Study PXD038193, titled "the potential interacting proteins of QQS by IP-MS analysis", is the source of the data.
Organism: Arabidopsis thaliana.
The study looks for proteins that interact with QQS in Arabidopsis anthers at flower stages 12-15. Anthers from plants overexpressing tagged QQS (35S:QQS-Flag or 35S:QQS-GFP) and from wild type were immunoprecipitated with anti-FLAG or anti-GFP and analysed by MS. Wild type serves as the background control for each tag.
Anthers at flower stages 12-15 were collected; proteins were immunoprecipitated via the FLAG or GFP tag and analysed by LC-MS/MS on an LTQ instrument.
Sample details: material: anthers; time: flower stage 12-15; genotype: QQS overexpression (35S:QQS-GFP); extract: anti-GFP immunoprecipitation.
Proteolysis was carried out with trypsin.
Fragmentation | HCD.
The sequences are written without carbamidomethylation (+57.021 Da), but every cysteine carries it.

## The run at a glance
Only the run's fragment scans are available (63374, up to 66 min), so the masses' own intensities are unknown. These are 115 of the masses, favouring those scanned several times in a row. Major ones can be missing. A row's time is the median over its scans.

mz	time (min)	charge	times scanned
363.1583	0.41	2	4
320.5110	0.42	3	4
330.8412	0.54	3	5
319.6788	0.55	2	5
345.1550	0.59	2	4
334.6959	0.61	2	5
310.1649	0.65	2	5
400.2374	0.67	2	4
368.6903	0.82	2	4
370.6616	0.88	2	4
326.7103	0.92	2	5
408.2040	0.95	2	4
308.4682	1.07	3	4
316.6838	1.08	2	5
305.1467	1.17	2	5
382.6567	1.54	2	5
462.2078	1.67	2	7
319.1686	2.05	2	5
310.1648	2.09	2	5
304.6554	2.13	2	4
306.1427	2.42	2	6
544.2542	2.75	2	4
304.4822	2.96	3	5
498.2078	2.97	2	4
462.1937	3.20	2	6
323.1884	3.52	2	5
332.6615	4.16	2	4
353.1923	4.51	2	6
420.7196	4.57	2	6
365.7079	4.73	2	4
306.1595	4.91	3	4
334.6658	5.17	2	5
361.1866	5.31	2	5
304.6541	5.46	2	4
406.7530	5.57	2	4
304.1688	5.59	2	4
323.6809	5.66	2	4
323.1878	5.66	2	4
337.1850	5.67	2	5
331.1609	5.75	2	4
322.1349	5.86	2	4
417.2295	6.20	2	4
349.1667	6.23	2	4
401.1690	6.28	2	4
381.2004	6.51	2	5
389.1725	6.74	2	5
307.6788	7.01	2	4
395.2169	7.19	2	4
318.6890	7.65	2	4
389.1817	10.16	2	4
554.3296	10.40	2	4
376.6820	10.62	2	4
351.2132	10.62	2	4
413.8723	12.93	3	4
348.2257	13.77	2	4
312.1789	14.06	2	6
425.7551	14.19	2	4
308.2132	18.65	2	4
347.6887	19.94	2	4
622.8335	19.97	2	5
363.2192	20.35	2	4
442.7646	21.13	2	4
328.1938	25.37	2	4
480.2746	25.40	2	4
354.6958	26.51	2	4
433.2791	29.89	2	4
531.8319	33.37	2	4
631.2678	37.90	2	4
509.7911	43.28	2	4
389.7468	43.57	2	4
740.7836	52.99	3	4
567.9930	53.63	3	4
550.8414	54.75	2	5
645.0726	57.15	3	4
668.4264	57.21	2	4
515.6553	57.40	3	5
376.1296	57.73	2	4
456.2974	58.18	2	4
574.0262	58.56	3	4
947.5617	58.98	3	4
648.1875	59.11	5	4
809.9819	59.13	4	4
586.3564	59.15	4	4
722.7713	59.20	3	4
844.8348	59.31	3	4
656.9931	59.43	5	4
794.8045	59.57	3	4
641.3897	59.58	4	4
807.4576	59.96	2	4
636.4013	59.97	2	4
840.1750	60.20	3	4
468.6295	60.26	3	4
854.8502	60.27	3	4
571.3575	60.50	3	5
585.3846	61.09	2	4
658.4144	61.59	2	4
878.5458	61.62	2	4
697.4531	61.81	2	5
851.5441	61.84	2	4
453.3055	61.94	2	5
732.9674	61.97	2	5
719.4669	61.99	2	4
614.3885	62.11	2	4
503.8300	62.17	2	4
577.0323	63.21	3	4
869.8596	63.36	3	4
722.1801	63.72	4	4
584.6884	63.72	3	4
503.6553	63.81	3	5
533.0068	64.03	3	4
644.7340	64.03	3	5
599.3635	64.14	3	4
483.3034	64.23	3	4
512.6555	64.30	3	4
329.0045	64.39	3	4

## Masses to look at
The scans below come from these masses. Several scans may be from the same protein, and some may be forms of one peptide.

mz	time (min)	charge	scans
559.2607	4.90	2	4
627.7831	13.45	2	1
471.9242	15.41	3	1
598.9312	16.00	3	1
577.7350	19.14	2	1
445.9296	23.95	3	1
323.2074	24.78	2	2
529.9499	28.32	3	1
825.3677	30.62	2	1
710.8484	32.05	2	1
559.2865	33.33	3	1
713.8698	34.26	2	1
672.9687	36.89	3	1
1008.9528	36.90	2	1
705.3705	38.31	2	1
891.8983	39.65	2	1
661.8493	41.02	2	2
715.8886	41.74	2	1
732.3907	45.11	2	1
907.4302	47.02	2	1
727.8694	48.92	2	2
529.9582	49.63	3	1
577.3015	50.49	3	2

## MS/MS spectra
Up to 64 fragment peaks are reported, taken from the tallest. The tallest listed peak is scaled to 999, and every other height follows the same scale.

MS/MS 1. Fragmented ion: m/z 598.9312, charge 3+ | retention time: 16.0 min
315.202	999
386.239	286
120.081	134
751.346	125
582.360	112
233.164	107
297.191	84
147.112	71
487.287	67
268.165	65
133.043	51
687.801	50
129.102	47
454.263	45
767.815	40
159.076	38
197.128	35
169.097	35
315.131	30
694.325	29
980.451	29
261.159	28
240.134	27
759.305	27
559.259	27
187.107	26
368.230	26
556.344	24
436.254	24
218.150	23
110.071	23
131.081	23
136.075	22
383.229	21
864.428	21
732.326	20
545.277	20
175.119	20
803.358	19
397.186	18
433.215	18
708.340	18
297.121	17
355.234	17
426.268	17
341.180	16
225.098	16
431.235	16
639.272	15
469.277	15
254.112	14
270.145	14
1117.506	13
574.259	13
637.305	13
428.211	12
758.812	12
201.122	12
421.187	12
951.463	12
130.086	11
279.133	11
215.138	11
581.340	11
Peak identities:
175.12	y1+ +R
431.24	y4+ +AQG
545.28	y5+ +N
708.34	y6+ +Y
980.45	y9+ +GSQ
1117.51	y10+ +H
559.26	y10++
639.27	y11++ +C
687.80	y12++ +P
767.82	y13++ +C
261.16	b2+ +FL
421.19	b3+ +C
758.81	y13-H2O++
759.31	y13-NH3++
233.16	a2+
110.07	H immonium
120.08	F immonium
133.04	C(cam) immonium
136.08	Y immonium
Best hit: FLCPCHGSQYNAQGR
Match confidence: 0.99

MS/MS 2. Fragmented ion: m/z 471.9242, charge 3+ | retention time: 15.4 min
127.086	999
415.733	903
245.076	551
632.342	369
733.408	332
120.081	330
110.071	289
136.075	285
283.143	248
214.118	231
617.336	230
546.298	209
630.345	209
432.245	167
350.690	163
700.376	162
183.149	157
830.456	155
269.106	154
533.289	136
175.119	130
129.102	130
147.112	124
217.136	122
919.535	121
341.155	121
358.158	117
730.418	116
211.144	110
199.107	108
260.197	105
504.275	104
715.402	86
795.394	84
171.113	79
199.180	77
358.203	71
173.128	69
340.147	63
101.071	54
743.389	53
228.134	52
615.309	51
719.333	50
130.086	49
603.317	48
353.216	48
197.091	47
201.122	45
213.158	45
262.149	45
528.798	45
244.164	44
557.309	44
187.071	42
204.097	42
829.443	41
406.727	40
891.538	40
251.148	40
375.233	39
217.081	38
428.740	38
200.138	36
Peak identities: no assignments
Best hit: unidentified

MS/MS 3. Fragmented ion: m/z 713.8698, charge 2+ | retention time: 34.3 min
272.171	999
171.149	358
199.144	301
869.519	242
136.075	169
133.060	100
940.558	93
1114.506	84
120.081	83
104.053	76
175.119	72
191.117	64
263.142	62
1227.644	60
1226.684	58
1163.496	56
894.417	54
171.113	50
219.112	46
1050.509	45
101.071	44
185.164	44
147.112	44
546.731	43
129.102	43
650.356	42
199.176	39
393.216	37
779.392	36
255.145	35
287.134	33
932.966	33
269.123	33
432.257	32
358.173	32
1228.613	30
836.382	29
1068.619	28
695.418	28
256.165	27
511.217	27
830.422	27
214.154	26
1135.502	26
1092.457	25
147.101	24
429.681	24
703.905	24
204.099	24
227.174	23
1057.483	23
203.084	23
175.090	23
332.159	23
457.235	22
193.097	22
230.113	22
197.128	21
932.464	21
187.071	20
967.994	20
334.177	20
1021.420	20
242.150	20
Peak identities:
147.11	y1+ +K
393.22	y3+ +M(ox)V
650.36	y6+ +GSI
779.39	y7+ +E
894.42	y8+ +D
1057.48	y9+ +Y
1114.51	y10+ +G
199.14	b2+ +VV
129.10	y1-H2O+
830.42	y8-CH4SO+
1050.51	y10-CH4SO+
171.15	a2+
334.18	internal IGY
104.05	M immonium
136.08	Y immonium
Best hit: VVIGYDEGSIM(ox)VK picked at isotope +1
Match confidence: 0.99

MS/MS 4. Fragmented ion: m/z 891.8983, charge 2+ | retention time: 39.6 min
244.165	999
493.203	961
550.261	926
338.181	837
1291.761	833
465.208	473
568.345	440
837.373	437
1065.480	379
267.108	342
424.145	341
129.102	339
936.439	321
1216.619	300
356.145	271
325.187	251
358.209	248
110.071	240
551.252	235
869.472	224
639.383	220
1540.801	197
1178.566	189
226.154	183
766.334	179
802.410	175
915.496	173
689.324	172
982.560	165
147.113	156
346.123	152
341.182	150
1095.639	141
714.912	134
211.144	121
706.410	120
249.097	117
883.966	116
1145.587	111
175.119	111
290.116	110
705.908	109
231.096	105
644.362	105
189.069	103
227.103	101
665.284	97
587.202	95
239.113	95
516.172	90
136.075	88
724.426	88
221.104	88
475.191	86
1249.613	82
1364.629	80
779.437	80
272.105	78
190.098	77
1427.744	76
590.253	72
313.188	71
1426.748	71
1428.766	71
Peak identities:
175.12	y1+ +R
338.18	y2+ +Y
550.26	y4+ +PD
665.28	y5+ +D
766.33	y6+ +T
837.37	y7+ +A
936.44	y8+ +V
1065.48	y9+ +E
1178.57	y10+ +L
1249.61	y11+ +A
1364.63	y12+ +D
189.07	b2+ +GM
290.12	b3+ +T
272.11	b3-H2O+
516.17	b5-H2O+
346.12	internal TED
136.08	Y immonium
Best hit: GMTEDALEVATDPDYR
Match confidence: 0.99

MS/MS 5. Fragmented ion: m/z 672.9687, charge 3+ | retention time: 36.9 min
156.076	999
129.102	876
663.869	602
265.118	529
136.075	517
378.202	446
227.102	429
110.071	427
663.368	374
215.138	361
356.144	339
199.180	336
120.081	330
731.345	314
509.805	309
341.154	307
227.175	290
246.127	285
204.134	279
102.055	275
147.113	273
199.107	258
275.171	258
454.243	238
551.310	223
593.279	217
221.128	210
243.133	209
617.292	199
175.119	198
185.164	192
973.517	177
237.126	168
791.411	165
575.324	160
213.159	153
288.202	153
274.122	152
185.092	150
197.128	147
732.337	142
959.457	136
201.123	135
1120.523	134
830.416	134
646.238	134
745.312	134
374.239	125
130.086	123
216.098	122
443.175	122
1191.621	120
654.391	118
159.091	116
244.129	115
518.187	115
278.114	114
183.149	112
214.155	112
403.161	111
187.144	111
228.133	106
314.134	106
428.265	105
Peak identities:
156.08	y1+ +H
341.15	y3+ +NA
454.24	y4+ +I
617.29	y5+ +Y
731.35	y6+ +N
830.42	y7+ +V
959.46	y8+ +E
593.28	y10++ +PE
274.12	b2+ +CL
403.16	b3+ +E
518.19	b4+ +D
646.24	b6+ +AG
745.31	b7+ +V
246.13	a2+
228.13	internal AGV
244.13	internal GVS
314.13	internal SPE
356.14	internal PEE
443.18	internal SPEE
102.06	E immonium
110.07	H immonium
136.08	Y immonium
Best hit: CLEDAGVSPEEVNYINAH
Match confidence: 0.99

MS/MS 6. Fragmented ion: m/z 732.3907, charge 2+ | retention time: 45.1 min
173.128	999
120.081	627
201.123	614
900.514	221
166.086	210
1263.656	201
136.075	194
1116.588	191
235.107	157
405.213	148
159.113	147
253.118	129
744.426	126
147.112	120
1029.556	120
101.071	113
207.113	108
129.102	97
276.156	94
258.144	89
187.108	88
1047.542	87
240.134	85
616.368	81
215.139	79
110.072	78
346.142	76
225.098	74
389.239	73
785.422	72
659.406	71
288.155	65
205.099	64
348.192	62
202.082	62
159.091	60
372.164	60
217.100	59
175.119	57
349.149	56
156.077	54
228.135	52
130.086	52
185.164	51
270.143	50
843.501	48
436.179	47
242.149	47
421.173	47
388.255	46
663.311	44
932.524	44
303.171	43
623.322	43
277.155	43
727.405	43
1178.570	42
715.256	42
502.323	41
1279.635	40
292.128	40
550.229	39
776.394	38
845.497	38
Peak identities:
147.11	y1+ +K
276.16	y2+ +E
389.24	y3+ +I
502.32	y4+ +L
616.37	y5+ +N
744.43	y6+ +Q
900.51	y8+ +GV
1029.56	y9+ +E
1116.59	y10+ +S
1263.66	y11+ +F
201.12	b2+ +TV
348.19	b3+ +F
129.10	y1-H2O+
130.09	y1-NH3+
258.14	y2-H2O+
727.41	y6-NH3+
623.32	y11-H2O++
173.13	a2+
207.11	internal FS-CO
228.14	internal VQ
235.11	internal FS
421.17	internal FSEG
101.07	Q immonium
120.08	F immonium
Best hit: TVFSEGVQNLIEK
Match confidence: 0.99

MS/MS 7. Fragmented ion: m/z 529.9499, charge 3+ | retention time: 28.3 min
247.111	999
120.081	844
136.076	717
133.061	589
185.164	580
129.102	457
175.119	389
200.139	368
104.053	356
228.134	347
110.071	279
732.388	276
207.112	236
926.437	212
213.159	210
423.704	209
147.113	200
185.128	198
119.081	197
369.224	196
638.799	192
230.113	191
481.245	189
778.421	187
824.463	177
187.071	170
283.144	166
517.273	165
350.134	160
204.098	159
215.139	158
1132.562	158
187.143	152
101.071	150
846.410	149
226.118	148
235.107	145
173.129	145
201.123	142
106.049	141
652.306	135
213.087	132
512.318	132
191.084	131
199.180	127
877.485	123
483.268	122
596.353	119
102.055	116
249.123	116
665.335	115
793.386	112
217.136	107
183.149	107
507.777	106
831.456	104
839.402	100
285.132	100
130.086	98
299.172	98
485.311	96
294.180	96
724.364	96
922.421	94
Peak identities:
175.12	y1+ +R
517.27	y4+ +QVD
793.39	y6+ +FE
922.42	y7+ +E
1132.56	y9+ +PI
213.16	b2+ +IV
185.16	a2+
101.07	Q immonium
102.06	E immonium
120.08	F immonium
Best hit: IVDKPIEFEQVDR
Match confidence: 0.90

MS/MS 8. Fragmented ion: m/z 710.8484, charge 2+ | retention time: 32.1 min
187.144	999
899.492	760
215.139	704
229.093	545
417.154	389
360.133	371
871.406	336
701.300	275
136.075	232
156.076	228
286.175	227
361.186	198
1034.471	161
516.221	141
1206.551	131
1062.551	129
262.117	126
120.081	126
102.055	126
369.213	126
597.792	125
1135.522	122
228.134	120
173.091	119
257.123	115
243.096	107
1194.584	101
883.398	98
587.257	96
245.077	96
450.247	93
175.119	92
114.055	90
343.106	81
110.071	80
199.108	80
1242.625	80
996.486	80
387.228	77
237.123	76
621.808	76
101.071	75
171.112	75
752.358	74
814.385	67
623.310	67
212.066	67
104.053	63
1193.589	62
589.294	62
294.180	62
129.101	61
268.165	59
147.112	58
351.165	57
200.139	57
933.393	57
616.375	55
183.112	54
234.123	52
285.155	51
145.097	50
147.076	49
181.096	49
Peak identities:
156.08	y1+ +H
257.12	y2+ +T
417.15	y3+ +C
516.22	y4+ +V
587.26	y5+ +A
701.30	y6+ +N
814.39	y7+ +I
871.41	y8+ +G
1034.47	y9+ +Y
1135.52	y10+ +T
1206.55	y11+ +A
215.14	b2+ +TL
286.18	b3+ +A
268.17	b3-H2O+
369.21	b4-H2O+
589.29	b6-H2O+
187.14	a2+
145.10	internal AT-CO
171.11	internal GI
173.09	internal AT
200.14	internal IN-CO
228.13	internal IN
285.16	internal GIN
110.07	H immonium
136.08	Y immonium
Best hit: TLATYGINAVCTH
Match confidence: 0.99

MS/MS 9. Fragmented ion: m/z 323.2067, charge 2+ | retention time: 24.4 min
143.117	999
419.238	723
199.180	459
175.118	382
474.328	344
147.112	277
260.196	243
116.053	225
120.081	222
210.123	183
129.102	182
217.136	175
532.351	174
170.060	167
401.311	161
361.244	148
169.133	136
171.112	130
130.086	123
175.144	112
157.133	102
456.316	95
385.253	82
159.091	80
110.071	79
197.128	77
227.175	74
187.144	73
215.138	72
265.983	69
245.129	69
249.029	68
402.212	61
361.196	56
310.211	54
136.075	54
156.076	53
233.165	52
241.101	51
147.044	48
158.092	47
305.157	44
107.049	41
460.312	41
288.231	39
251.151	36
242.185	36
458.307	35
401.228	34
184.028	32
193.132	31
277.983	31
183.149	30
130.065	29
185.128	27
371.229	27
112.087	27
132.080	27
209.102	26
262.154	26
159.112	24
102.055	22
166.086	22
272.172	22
Peak identities: no assignments
Best hit: none found

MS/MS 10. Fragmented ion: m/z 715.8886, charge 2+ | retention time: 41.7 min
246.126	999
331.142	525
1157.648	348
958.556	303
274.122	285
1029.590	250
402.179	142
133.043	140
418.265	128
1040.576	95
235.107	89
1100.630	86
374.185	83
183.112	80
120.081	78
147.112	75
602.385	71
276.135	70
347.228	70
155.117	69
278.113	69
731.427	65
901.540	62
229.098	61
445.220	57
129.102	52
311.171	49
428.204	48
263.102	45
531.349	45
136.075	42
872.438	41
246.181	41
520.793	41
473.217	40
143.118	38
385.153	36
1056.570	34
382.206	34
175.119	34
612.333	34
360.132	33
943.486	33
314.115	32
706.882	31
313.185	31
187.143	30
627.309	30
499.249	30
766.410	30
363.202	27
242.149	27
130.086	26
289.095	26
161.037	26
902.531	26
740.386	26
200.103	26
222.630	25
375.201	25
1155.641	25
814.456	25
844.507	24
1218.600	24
Peak identities:
147.11	y1+ +K
246.18	y2+ +V
347.23	y3+ +T
418.27	y4+ +A
531.35	y5+ +I
602.39	y6+ +A
731.43	y7+ +E
844.51	y8+ +L
901.54	y9+ +G
958.56	y10+ +G
1029.59	y11+ +A
1100.63	y12+ +A
1157.65	y13+ +G
274.12	b2+ +CL
331.14	b3+ +G
402.18	b4+ +A
473.22	b5+ +A
129.10	y1-H2O+
130.09	y1-NH3+
133.04	a1+
246.13	a2+
374.19	a4+
445.22	a5+
706.88	prec-H2O++
200.10	internal GAA
242.15	internal LGA
313.19	internal LGAA
Best hit: CLGAAGGLEAIATVK
Match confidence: 0.99

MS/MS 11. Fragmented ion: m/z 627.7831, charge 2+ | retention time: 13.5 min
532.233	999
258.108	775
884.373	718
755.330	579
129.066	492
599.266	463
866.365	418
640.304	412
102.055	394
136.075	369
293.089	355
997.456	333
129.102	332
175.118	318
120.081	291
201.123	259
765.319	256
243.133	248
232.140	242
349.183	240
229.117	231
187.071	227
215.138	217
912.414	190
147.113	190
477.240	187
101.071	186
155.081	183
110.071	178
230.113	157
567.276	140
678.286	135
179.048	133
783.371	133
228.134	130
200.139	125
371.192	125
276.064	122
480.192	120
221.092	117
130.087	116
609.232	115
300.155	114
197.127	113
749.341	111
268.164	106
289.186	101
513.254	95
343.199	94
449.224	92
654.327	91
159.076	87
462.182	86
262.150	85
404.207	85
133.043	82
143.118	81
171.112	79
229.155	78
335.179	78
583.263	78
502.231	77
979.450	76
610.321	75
Peak identities:
175.12	y1+ +R
262.15	y2+ +S
349.18	y3+ +S
477.24	y4+ +Q
640.30	y5+ +Y
755.33	y6+ +D
884.37	y7+ +E
997.46	y8+ +L
129.07	b2+ +AG
258.11	b3+ +E
371.19	b4+ +L
866.37	y7-H2O+
979.45	y8-H2O+
583.26	y10-H2O++
101.07	a2+
230.11	a3+
343.20	a4+
300.16	internal GEL
102.06	E immonium
136.08	Y immonium
Best hit: AGELEDYQSSR
Match confidence: 0.99

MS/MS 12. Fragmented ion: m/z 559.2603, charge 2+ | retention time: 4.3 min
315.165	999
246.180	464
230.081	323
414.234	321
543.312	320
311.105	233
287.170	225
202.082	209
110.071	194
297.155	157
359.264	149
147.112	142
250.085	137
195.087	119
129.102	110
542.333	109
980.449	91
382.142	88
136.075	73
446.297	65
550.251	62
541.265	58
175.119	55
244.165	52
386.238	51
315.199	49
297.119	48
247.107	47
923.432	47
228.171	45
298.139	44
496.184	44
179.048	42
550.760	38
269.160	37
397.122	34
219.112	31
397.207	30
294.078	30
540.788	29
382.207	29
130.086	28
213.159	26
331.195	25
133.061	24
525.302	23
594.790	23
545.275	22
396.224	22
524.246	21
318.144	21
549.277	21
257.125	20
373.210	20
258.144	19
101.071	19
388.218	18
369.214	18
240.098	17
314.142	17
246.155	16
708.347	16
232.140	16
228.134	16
Compared with scan 1, this peptide measures about 677.27 Da lighter. The peaks in common include that scan's y1+, y5+, y6+ and y9+.
Peak identities:
175.12	y1+ +R
232.14	y2+ +G
545.28	y5+ +NAQ
708.35	y6+ +Y
923.43	y8+ +SQ
980.45	y9+ +G
195.09	b2+ +HG
550.25	prec-H2O++
101.07	Q immonium
110.07	H immonium
136.08	Y immonium
Best hit: HGSQYNAQGR
Match confidence: 0.80

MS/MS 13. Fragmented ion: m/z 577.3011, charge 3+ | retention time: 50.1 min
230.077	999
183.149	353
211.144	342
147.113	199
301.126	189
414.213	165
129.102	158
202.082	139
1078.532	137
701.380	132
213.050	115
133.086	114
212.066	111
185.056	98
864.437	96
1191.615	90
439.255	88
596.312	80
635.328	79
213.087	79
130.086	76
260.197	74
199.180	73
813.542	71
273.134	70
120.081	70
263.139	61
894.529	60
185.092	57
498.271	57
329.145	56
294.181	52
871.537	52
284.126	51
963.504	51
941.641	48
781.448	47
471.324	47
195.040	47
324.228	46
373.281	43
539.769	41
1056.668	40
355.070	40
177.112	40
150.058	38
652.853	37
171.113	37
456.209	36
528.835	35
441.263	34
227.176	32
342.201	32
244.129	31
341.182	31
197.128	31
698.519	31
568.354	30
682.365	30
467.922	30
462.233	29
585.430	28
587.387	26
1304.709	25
Peak identities:
147.11	y1+ +K
294.18	y2+ +F
498.27	y4+ +GF
635.33	y5+ +H
864.44	y7+ +TQ
963.50	y8+ +V
1078.53	y9+ +D
539.77	y9++
1191.62	y10+ +I
596.31	y10++
1304.71	y11+ +L
652.85	y11++
701.38	y12++ +P
467.92	y12+++
230.08	b2+ +DN
329.15	b3+ +V
129.10	y1-H2O+
130.09	y1-NH3+
212.07	b2-H2O+
213.05	b2-NH3+
202.08	a2+
183.15	internal PL-CO
197.13	internal VP
199.18	internal LI-CO
211.14	internal PL
227.18	internal LI
324.23	internal PLI
342.20	internal LID
439.26	internal PLID
120.08	F immonium
Best hit: DNVPLIDVTQHGFFK
Match confidence: 0.99

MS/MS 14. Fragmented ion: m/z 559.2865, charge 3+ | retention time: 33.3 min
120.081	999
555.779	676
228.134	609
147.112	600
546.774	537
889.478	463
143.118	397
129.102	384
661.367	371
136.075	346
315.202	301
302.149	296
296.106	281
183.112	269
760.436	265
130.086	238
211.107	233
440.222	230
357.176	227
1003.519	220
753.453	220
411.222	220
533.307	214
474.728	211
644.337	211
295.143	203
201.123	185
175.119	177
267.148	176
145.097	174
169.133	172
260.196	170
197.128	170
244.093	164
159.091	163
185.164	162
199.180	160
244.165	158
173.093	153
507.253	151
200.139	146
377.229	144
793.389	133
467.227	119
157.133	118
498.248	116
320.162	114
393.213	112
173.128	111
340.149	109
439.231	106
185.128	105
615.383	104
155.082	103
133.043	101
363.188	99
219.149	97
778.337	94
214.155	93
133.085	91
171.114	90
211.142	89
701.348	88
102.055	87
Peak identities:
147.11	y1+ +K
315.20	y3+ +PA
644.34	y8+
507.25	y13++
555.78	y14++ +P
173.09	b2+ +AT
320.16	b3+ +F
467.23	b4+ +F
129.10	y1-H2O+
130.09	y1-NH3+
200.14	y2-H2O+
201.12	y2-NH3+
228.13	y5-H2O++
498.25	y13-H2O++
546.77	y14-H2O++
155.08	b2-H2O+
302.15	b3-H2O+
145.10	a2+
439.23	a4+
169.13	internal VP-CO
197.13	internal VP
267.15	internal FF-CO
295.14	internal FF
120.08	F immonium
Best hit: ATFFVPPGTGGGGGGTPAK
Match confidence: 0.99

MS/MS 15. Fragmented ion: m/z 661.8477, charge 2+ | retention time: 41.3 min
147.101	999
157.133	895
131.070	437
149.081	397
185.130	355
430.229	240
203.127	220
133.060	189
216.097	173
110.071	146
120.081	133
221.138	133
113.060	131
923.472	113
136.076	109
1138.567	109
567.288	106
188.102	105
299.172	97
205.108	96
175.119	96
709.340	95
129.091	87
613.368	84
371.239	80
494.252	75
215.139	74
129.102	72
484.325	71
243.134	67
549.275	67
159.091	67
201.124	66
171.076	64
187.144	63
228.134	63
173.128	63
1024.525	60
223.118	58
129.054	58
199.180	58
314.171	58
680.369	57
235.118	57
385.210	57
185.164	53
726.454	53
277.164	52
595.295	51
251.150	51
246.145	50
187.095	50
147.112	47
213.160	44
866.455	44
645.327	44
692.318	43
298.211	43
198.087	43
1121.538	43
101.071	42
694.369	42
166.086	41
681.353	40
Peak identities:
133.06	y1+ +N
246.15	y2+ +I
430.23	y4+ +PS
567.29	y5+ +H
680.37	y6+ +L
866.46	y7+ +W
923.47	y8+ +G
1024.53	y9+ +T
1138.57	y10+ +N
185.13	b2+ +AI
299.17	b3+ +N
228.13	y2-H2O+
549.28	y5-H2O+
1121.54	y10-NH3+
157.13	a2+
494.25	internal GWLH
110.07	H immonium
159.09	W immonium
Best hit: AINTGWLHPSIN
Match confidence: 0.99

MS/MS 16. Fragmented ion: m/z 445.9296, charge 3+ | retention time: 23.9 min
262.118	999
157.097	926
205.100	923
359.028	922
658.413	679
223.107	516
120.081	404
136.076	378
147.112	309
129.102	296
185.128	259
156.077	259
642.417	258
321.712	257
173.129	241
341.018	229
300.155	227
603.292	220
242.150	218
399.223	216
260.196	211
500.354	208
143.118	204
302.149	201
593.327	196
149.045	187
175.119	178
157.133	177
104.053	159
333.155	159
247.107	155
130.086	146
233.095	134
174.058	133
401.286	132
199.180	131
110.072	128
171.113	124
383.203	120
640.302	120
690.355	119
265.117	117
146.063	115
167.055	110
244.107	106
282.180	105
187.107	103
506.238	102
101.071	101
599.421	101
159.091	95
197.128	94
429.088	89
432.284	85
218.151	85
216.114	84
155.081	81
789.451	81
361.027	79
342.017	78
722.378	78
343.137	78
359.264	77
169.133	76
Peak identities:
175.12	y1+ +R
401.29	y3+ +II
500.35	y4+ +V
599.42	y5+ +V
640.30	b7+
110.07	H immonium
Best hit: LHSGSTGPVVIIR
Match confidence: 0.90

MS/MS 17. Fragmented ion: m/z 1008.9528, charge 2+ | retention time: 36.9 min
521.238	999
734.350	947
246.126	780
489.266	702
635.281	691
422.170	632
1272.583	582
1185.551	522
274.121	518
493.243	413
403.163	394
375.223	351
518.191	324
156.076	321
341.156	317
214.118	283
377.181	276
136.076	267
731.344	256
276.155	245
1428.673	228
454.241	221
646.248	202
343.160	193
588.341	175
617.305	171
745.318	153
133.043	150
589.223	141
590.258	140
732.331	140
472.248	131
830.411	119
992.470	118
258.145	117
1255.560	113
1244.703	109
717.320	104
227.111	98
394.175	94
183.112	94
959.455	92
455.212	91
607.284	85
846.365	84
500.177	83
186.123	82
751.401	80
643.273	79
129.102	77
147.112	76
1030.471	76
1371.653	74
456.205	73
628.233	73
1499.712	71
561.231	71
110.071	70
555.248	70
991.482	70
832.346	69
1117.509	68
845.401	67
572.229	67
Same neutral mass as scan 5, in a different charge state and at about the same time. The peaks in common include scan 5's b7+, y1+, y3+, y4+, y5+, y6+, y7+ and y8+.
Peak identities:
156.08	y1+ +H
227.11	y2+ +A
341.16	y3+ +N
454.24	y4+ +I
617.31	y5+ +Y
731.34	y6+ +N
830.41	y7+ +V
959.46	y8+ +E
1185.55	y10+ +PE
1272.58	y11+ +S
1371.65	y12+ +V
1428.67	y13+ +G
1499.71	y14+ +A
274.12	b2+ +CL
403.16	b3+ +E
518.19	b4+ +D
589.22	b5+ +A
646.25	b6+ +G
745.32	b7+ +V
832.35	b8+ +S
1255.56	y11-NH3+
500.18	b4-H2O+
628.23	b6-H2O+
133.04	a1+
246.13	a2+
561.23	a5+
717.32	a7+
186.12	internal VN-CO
214.12	internal VN
343.16	internal EVN
377.18	internal VNY
455.21	internal PEEV
110.07	H immonium
136.08	Y immonium
Best hit: CLEDAGVSPEEVNYINAH
Match confidence: 0.99

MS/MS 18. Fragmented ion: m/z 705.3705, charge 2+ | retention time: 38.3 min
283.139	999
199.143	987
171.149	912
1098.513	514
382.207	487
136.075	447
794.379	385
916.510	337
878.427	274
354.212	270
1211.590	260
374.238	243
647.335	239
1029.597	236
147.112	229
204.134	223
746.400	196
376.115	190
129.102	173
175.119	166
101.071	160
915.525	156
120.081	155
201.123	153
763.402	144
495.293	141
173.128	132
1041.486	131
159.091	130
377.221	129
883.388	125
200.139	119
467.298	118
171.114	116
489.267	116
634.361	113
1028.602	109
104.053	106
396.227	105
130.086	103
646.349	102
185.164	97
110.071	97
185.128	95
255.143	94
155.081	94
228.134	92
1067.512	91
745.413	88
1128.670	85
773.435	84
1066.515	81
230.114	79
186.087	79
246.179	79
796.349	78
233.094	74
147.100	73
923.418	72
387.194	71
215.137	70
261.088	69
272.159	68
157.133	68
Peak identities:
147.11	y1+ +K
246.18	y2+ +V
377.22	y3+ +M
634.36	y6+ +GSI
763.40	y7+ +E
382.21	y7++
878.43	y8+ +D
1041.49	y9+ +Y
1098.51	y10+ +G
1211.59	y11+ +I
199.14	b2+ +VV
647.34	b6+
129.10	y1-H2O+
130.09	y1-NH3+
171.15	a2+
171.11	internal IG
173.13	internal SI-CO
201.12	internal SI
104.05	M immonium
136.08	Y immonium
Best hit: VVIGYDEGSIMVK
Match confidence: 0.99

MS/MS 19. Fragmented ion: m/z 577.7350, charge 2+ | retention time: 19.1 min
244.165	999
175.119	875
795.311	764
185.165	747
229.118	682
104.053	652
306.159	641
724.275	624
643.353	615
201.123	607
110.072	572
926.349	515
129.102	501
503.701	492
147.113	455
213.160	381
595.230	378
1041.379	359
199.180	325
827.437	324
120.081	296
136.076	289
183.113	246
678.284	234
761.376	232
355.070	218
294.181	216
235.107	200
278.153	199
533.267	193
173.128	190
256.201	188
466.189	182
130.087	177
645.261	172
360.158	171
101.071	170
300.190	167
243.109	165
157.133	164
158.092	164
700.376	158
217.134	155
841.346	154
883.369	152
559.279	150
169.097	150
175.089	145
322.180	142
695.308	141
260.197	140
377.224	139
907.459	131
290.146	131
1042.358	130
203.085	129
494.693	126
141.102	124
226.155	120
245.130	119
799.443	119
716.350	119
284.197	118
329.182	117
Peak identities:
175.12	y1+ +R
306.16	y2+ +M
466.19	y3+ +C
595.23	y4+ +E
724.28	y5+ +E
795.31	y6+ +A
926.35	y7+ +M
1041.38	y8+ +D
229.12	b2+ +LD
360.16	b3+ +M
158.09	y1-NH3+
201.12	a2+
104.05	M immonium
Best hit: LDMAEECMR
Match confidence: 0.99

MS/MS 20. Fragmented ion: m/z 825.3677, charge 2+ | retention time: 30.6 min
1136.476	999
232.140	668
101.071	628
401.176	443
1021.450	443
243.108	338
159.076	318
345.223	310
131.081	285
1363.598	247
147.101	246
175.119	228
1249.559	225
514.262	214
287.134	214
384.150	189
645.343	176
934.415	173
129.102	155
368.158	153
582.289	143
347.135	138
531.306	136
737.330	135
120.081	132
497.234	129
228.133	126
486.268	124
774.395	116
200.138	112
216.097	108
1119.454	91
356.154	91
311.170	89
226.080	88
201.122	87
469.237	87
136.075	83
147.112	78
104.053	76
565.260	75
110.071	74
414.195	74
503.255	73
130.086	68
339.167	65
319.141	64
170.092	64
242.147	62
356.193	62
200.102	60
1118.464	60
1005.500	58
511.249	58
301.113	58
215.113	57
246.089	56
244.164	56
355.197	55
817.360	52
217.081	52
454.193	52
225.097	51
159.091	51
Peak identities:
175.12	y1+ +R
232.14	y2+ +G
345.22	y3+ +L
531.31	y4+ +W
645.34	y5+ +N
774.40	y6+ +E
934.42	y7+ +C
1021.45	y8+ +S
1136.48	y9+ +D
1249.56	y10+ +I
1363.60	y11+ +N
159.08	b2+ +SA
287.13	b3+ +Q
401.18	b4+ +N
514.26	b5+ +I
215.11	y2-NH3+
1118.46	y9-H2O+
737.33	y12-H2O++
384.15	b4-NH3+
497.23	b5-NH3+
131.08	a2+
486.27	a5+
200.10	internal AQ
200.14	internal NI-CO
228.13	internal NI
243.11	internal QN
356.19	internal QNI
101.07	Q immonium
159.09	W immonium
Best hit: SAQNIDSCENWLGR
Match confidence: 0.99

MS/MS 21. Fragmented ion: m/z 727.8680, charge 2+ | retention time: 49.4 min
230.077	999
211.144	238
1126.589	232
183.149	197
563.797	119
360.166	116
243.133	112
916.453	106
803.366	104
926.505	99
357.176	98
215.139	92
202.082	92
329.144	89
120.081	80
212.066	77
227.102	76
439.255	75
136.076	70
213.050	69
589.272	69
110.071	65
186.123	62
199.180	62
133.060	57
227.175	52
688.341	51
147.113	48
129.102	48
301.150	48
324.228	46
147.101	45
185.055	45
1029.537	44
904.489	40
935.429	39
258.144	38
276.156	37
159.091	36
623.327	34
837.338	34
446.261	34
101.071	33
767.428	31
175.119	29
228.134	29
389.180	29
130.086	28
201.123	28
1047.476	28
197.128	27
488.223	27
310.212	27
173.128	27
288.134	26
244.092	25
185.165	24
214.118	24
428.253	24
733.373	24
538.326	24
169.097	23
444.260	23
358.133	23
Compared with scan 13, the neutral mass is about 275.16 Da lighter. The peaks in common include scan 13's b2+ and b3+. Shifted by that mass: scan 13's y5+ to 360.17 (y3+ here), y7+ to 589.27 (y5+ here), y8+ to 688.34 (y6+ here), y9+ to 803.37 (y7+ here), y10+ to 916.45 (y8+ here).
Peak identities:
360.17	y3+ +HGF
488.22	y4+ +Q
589.27	y5+ +T
688.34	y6+ +V
803.37	y7+ +D
916.45	y8+ +I
1029.54	y9+ +L
1126.59	y10+ +P
563.80	y10++
230.08	b2+ +DN
329.14	b3+ +V
212.07	b2-H2O+
213.05	b2-NH3+
202.08	a2+
301.15	a3+
173.13	internal VT-CO
183.15	internal PL-CO
186.12	internal NV-CO
197.13	internal VP
199.18	internal LI-CO
201.12	internal VT
211.14	internal PL
214.12	internal NV
227.18	internal LI
310.21	internal VPL
324.23	internal PLI
439.26	internal PLID
538.33	internal PLIDV
101.07	Q immonium
110.07	H immonium
120.08	F immonium
Best hit: DNVPLIDVTQHGF
Match confidence: 0.99

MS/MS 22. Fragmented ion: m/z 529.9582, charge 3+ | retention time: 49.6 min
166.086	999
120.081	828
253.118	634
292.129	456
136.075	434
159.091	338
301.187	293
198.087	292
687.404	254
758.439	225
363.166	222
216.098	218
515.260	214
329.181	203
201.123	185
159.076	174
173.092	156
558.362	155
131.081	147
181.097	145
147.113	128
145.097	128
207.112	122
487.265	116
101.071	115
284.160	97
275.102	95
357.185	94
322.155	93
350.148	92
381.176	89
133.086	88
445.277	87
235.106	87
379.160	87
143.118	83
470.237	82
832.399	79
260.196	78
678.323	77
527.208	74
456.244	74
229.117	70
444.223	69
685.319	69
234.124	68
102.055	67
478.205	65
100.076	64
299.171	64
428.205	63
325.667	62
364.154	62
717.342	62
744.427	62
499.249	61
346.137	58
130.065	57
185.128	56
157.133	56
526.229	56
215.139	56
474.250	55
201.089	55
Peak identities:
147.11	y1+ +K
260.20	y2+ +I
445.28	y4+ +NA
558.36	y5+ +I
687.40	y6+ +E
758.44	y7+ +A
173.09	b2+ +AT
717.34	b8+
456.24	b5-H2O+
145.10	a2+
102.06	E immonium
Best hit: ATSTLAGDLAEINAIK
Match confidence: 0.90

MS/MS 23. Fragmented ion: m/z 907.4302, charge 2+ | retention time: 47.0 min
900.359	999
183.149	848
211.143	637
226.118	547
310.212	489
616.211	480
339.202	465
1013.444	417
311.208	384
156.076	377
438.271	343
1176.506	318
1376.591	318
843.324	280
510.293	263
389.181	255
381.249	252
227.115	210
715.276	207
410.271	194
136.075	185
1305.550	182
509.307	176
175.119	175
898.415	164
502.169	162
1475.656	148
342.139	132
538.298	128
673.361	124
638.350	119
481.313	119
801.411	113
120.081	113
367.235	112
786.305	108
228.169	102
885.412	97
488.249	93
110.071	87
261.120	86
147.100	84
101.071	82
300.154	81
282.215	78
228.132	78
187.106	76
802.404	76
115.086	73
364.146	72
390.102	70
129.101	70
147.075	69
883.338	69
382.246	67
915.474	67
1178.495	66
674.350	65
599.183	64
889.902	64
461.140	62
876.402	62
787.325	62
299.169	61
Peak identities:
156.08	y1+ +H
227.12	y2+ +A
342.14	y3+ +D
502.17	y4+ +C
616.21	y5+ +N
715.28	y6+ +V
900.36	y9+ +GGA
1013.44	y10+ +L
1176.51	y11+ +Y
1305.55	y12+ +E
1376.59	y13+ +A
1475.66	y14+ +V
226.12	b3+ +GAP
339.20	b4+ +I
438.27	b5+ +V
509.31	b6+ +A
638.35	b7+ +E
801.41	b8+ +Y
599.18	y5-NH3+
883.34	y9-NH3+
101.07	a2+
311.21	a4+
481.31	a6+
898.42	prec-H2O++
183.15	internal PI-CO
211.14	internal PI
228.13	internal LGG
299.17	internal LGGA
300.15	internal VAE
310.21	internal PIV
381.25	internal APIV
461.14	internal NCDA
510.29	internal PIVAE
110.07	H immonium
136.08	Y immonium
Best hit: GAPIVAEYLGGAVNCDAH
Match confidence: 0.99

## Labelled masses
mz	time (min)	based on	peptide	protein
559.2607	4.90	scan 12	HGSQYNAQGR (uncertain)	petC, if the peptide is right
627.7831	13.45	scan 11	AGELEDYQSSR	SCC3
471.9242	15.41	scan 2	unknown	-
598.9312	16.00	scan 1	FLCPCHGSQYNAQGR	petC
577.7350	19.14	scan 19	LDMAEECMR	At1g79990
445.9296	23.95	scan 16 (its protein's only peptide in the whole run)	LHSGSTGPVVIIR	SE (rests on one peptide)
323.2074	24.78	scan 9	unknown	-
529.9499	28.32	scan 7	IVDKPIEFEQVDR	At1g02190
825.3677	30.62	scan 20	SAQNIDSCENWLGR	At1g02190 (or a close relative)
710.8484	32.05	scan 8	TLATYGINAVCTH	petC
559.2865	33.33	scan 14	ATFFVPPGTGGGGGGTPAK	petC
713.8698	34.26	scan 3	VVIGYDEGSIM(ox)VK picked at isotope +1	At1g79990
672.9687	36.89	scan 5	CLEDAGVSPEEVNYINAH	KAS1
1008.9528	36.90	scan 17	CLEDAGVSPEEVNYINAH	KAS1
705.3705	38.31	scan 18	VVIGYDEGSIMVK	At1g79990
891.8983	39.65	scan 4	GMTEDALEVATDPDYR	At1g79990
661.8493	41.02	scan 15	AINTGWLHPSIN	KAS1
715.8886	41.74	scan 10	CLGAAGGLEAIATVK	KAS1
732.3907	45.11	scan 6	TVFSEGVQNLIEK	KAS1
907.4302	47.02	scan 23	GAPIVAEYLGGAVNCDAH	KAS1
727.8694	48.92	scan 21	DNVPLIDVTQHGF	RPL27AB (or a close relative)
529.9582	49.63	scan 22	ATSTLAGDLAEINAIK	KAS1
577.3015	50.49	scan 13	DNVPLIDVTQHGFFK	RPL27AB (or a close relative)

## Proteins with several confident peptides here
- Scans 1, 8 and 14: 3 peptides of Cytochrome b6-f complex iron-sulfur subunit, chloroplastic (petC, Q9ZR03). These scans cover residues 88-106, 147-159 and 173-187 of its 229 residues. Scan 12 may belong here too.
- Scans 3, 4, 18 and 19: 3 peptides of Coatomer subunit beta'-1 (At1g79990, Q9CAA0). These scans cover residues 286-298, 629-644 and 683-691 of its 920 residues.
- Scans 5, 6, 10, 15, 17, 22 and 23: 6 peptides of 3-oxoacyl-[acyl-carrier-protein] synthase I, chloroplastic (KAS1, P52410). These scans cover residues 173-185, 311-328, 347-380 and 401-427 of its 473 residues.
- Scans 7 and 20: 2 peptides of Protein CER1-like 1 (At1g02190, F4HVX7). These scans cover residues 79-91 and 562-575 of its 627 residues. 1 of the peptides could also come from a close relative.
- Scans 13 and 21: 2 peptides of Large ribosomal subunit protein uL15y (RPL27AB, Q9LR33). These scans cover residues 93-107 of its 146 residues. Each could also come from a close relative.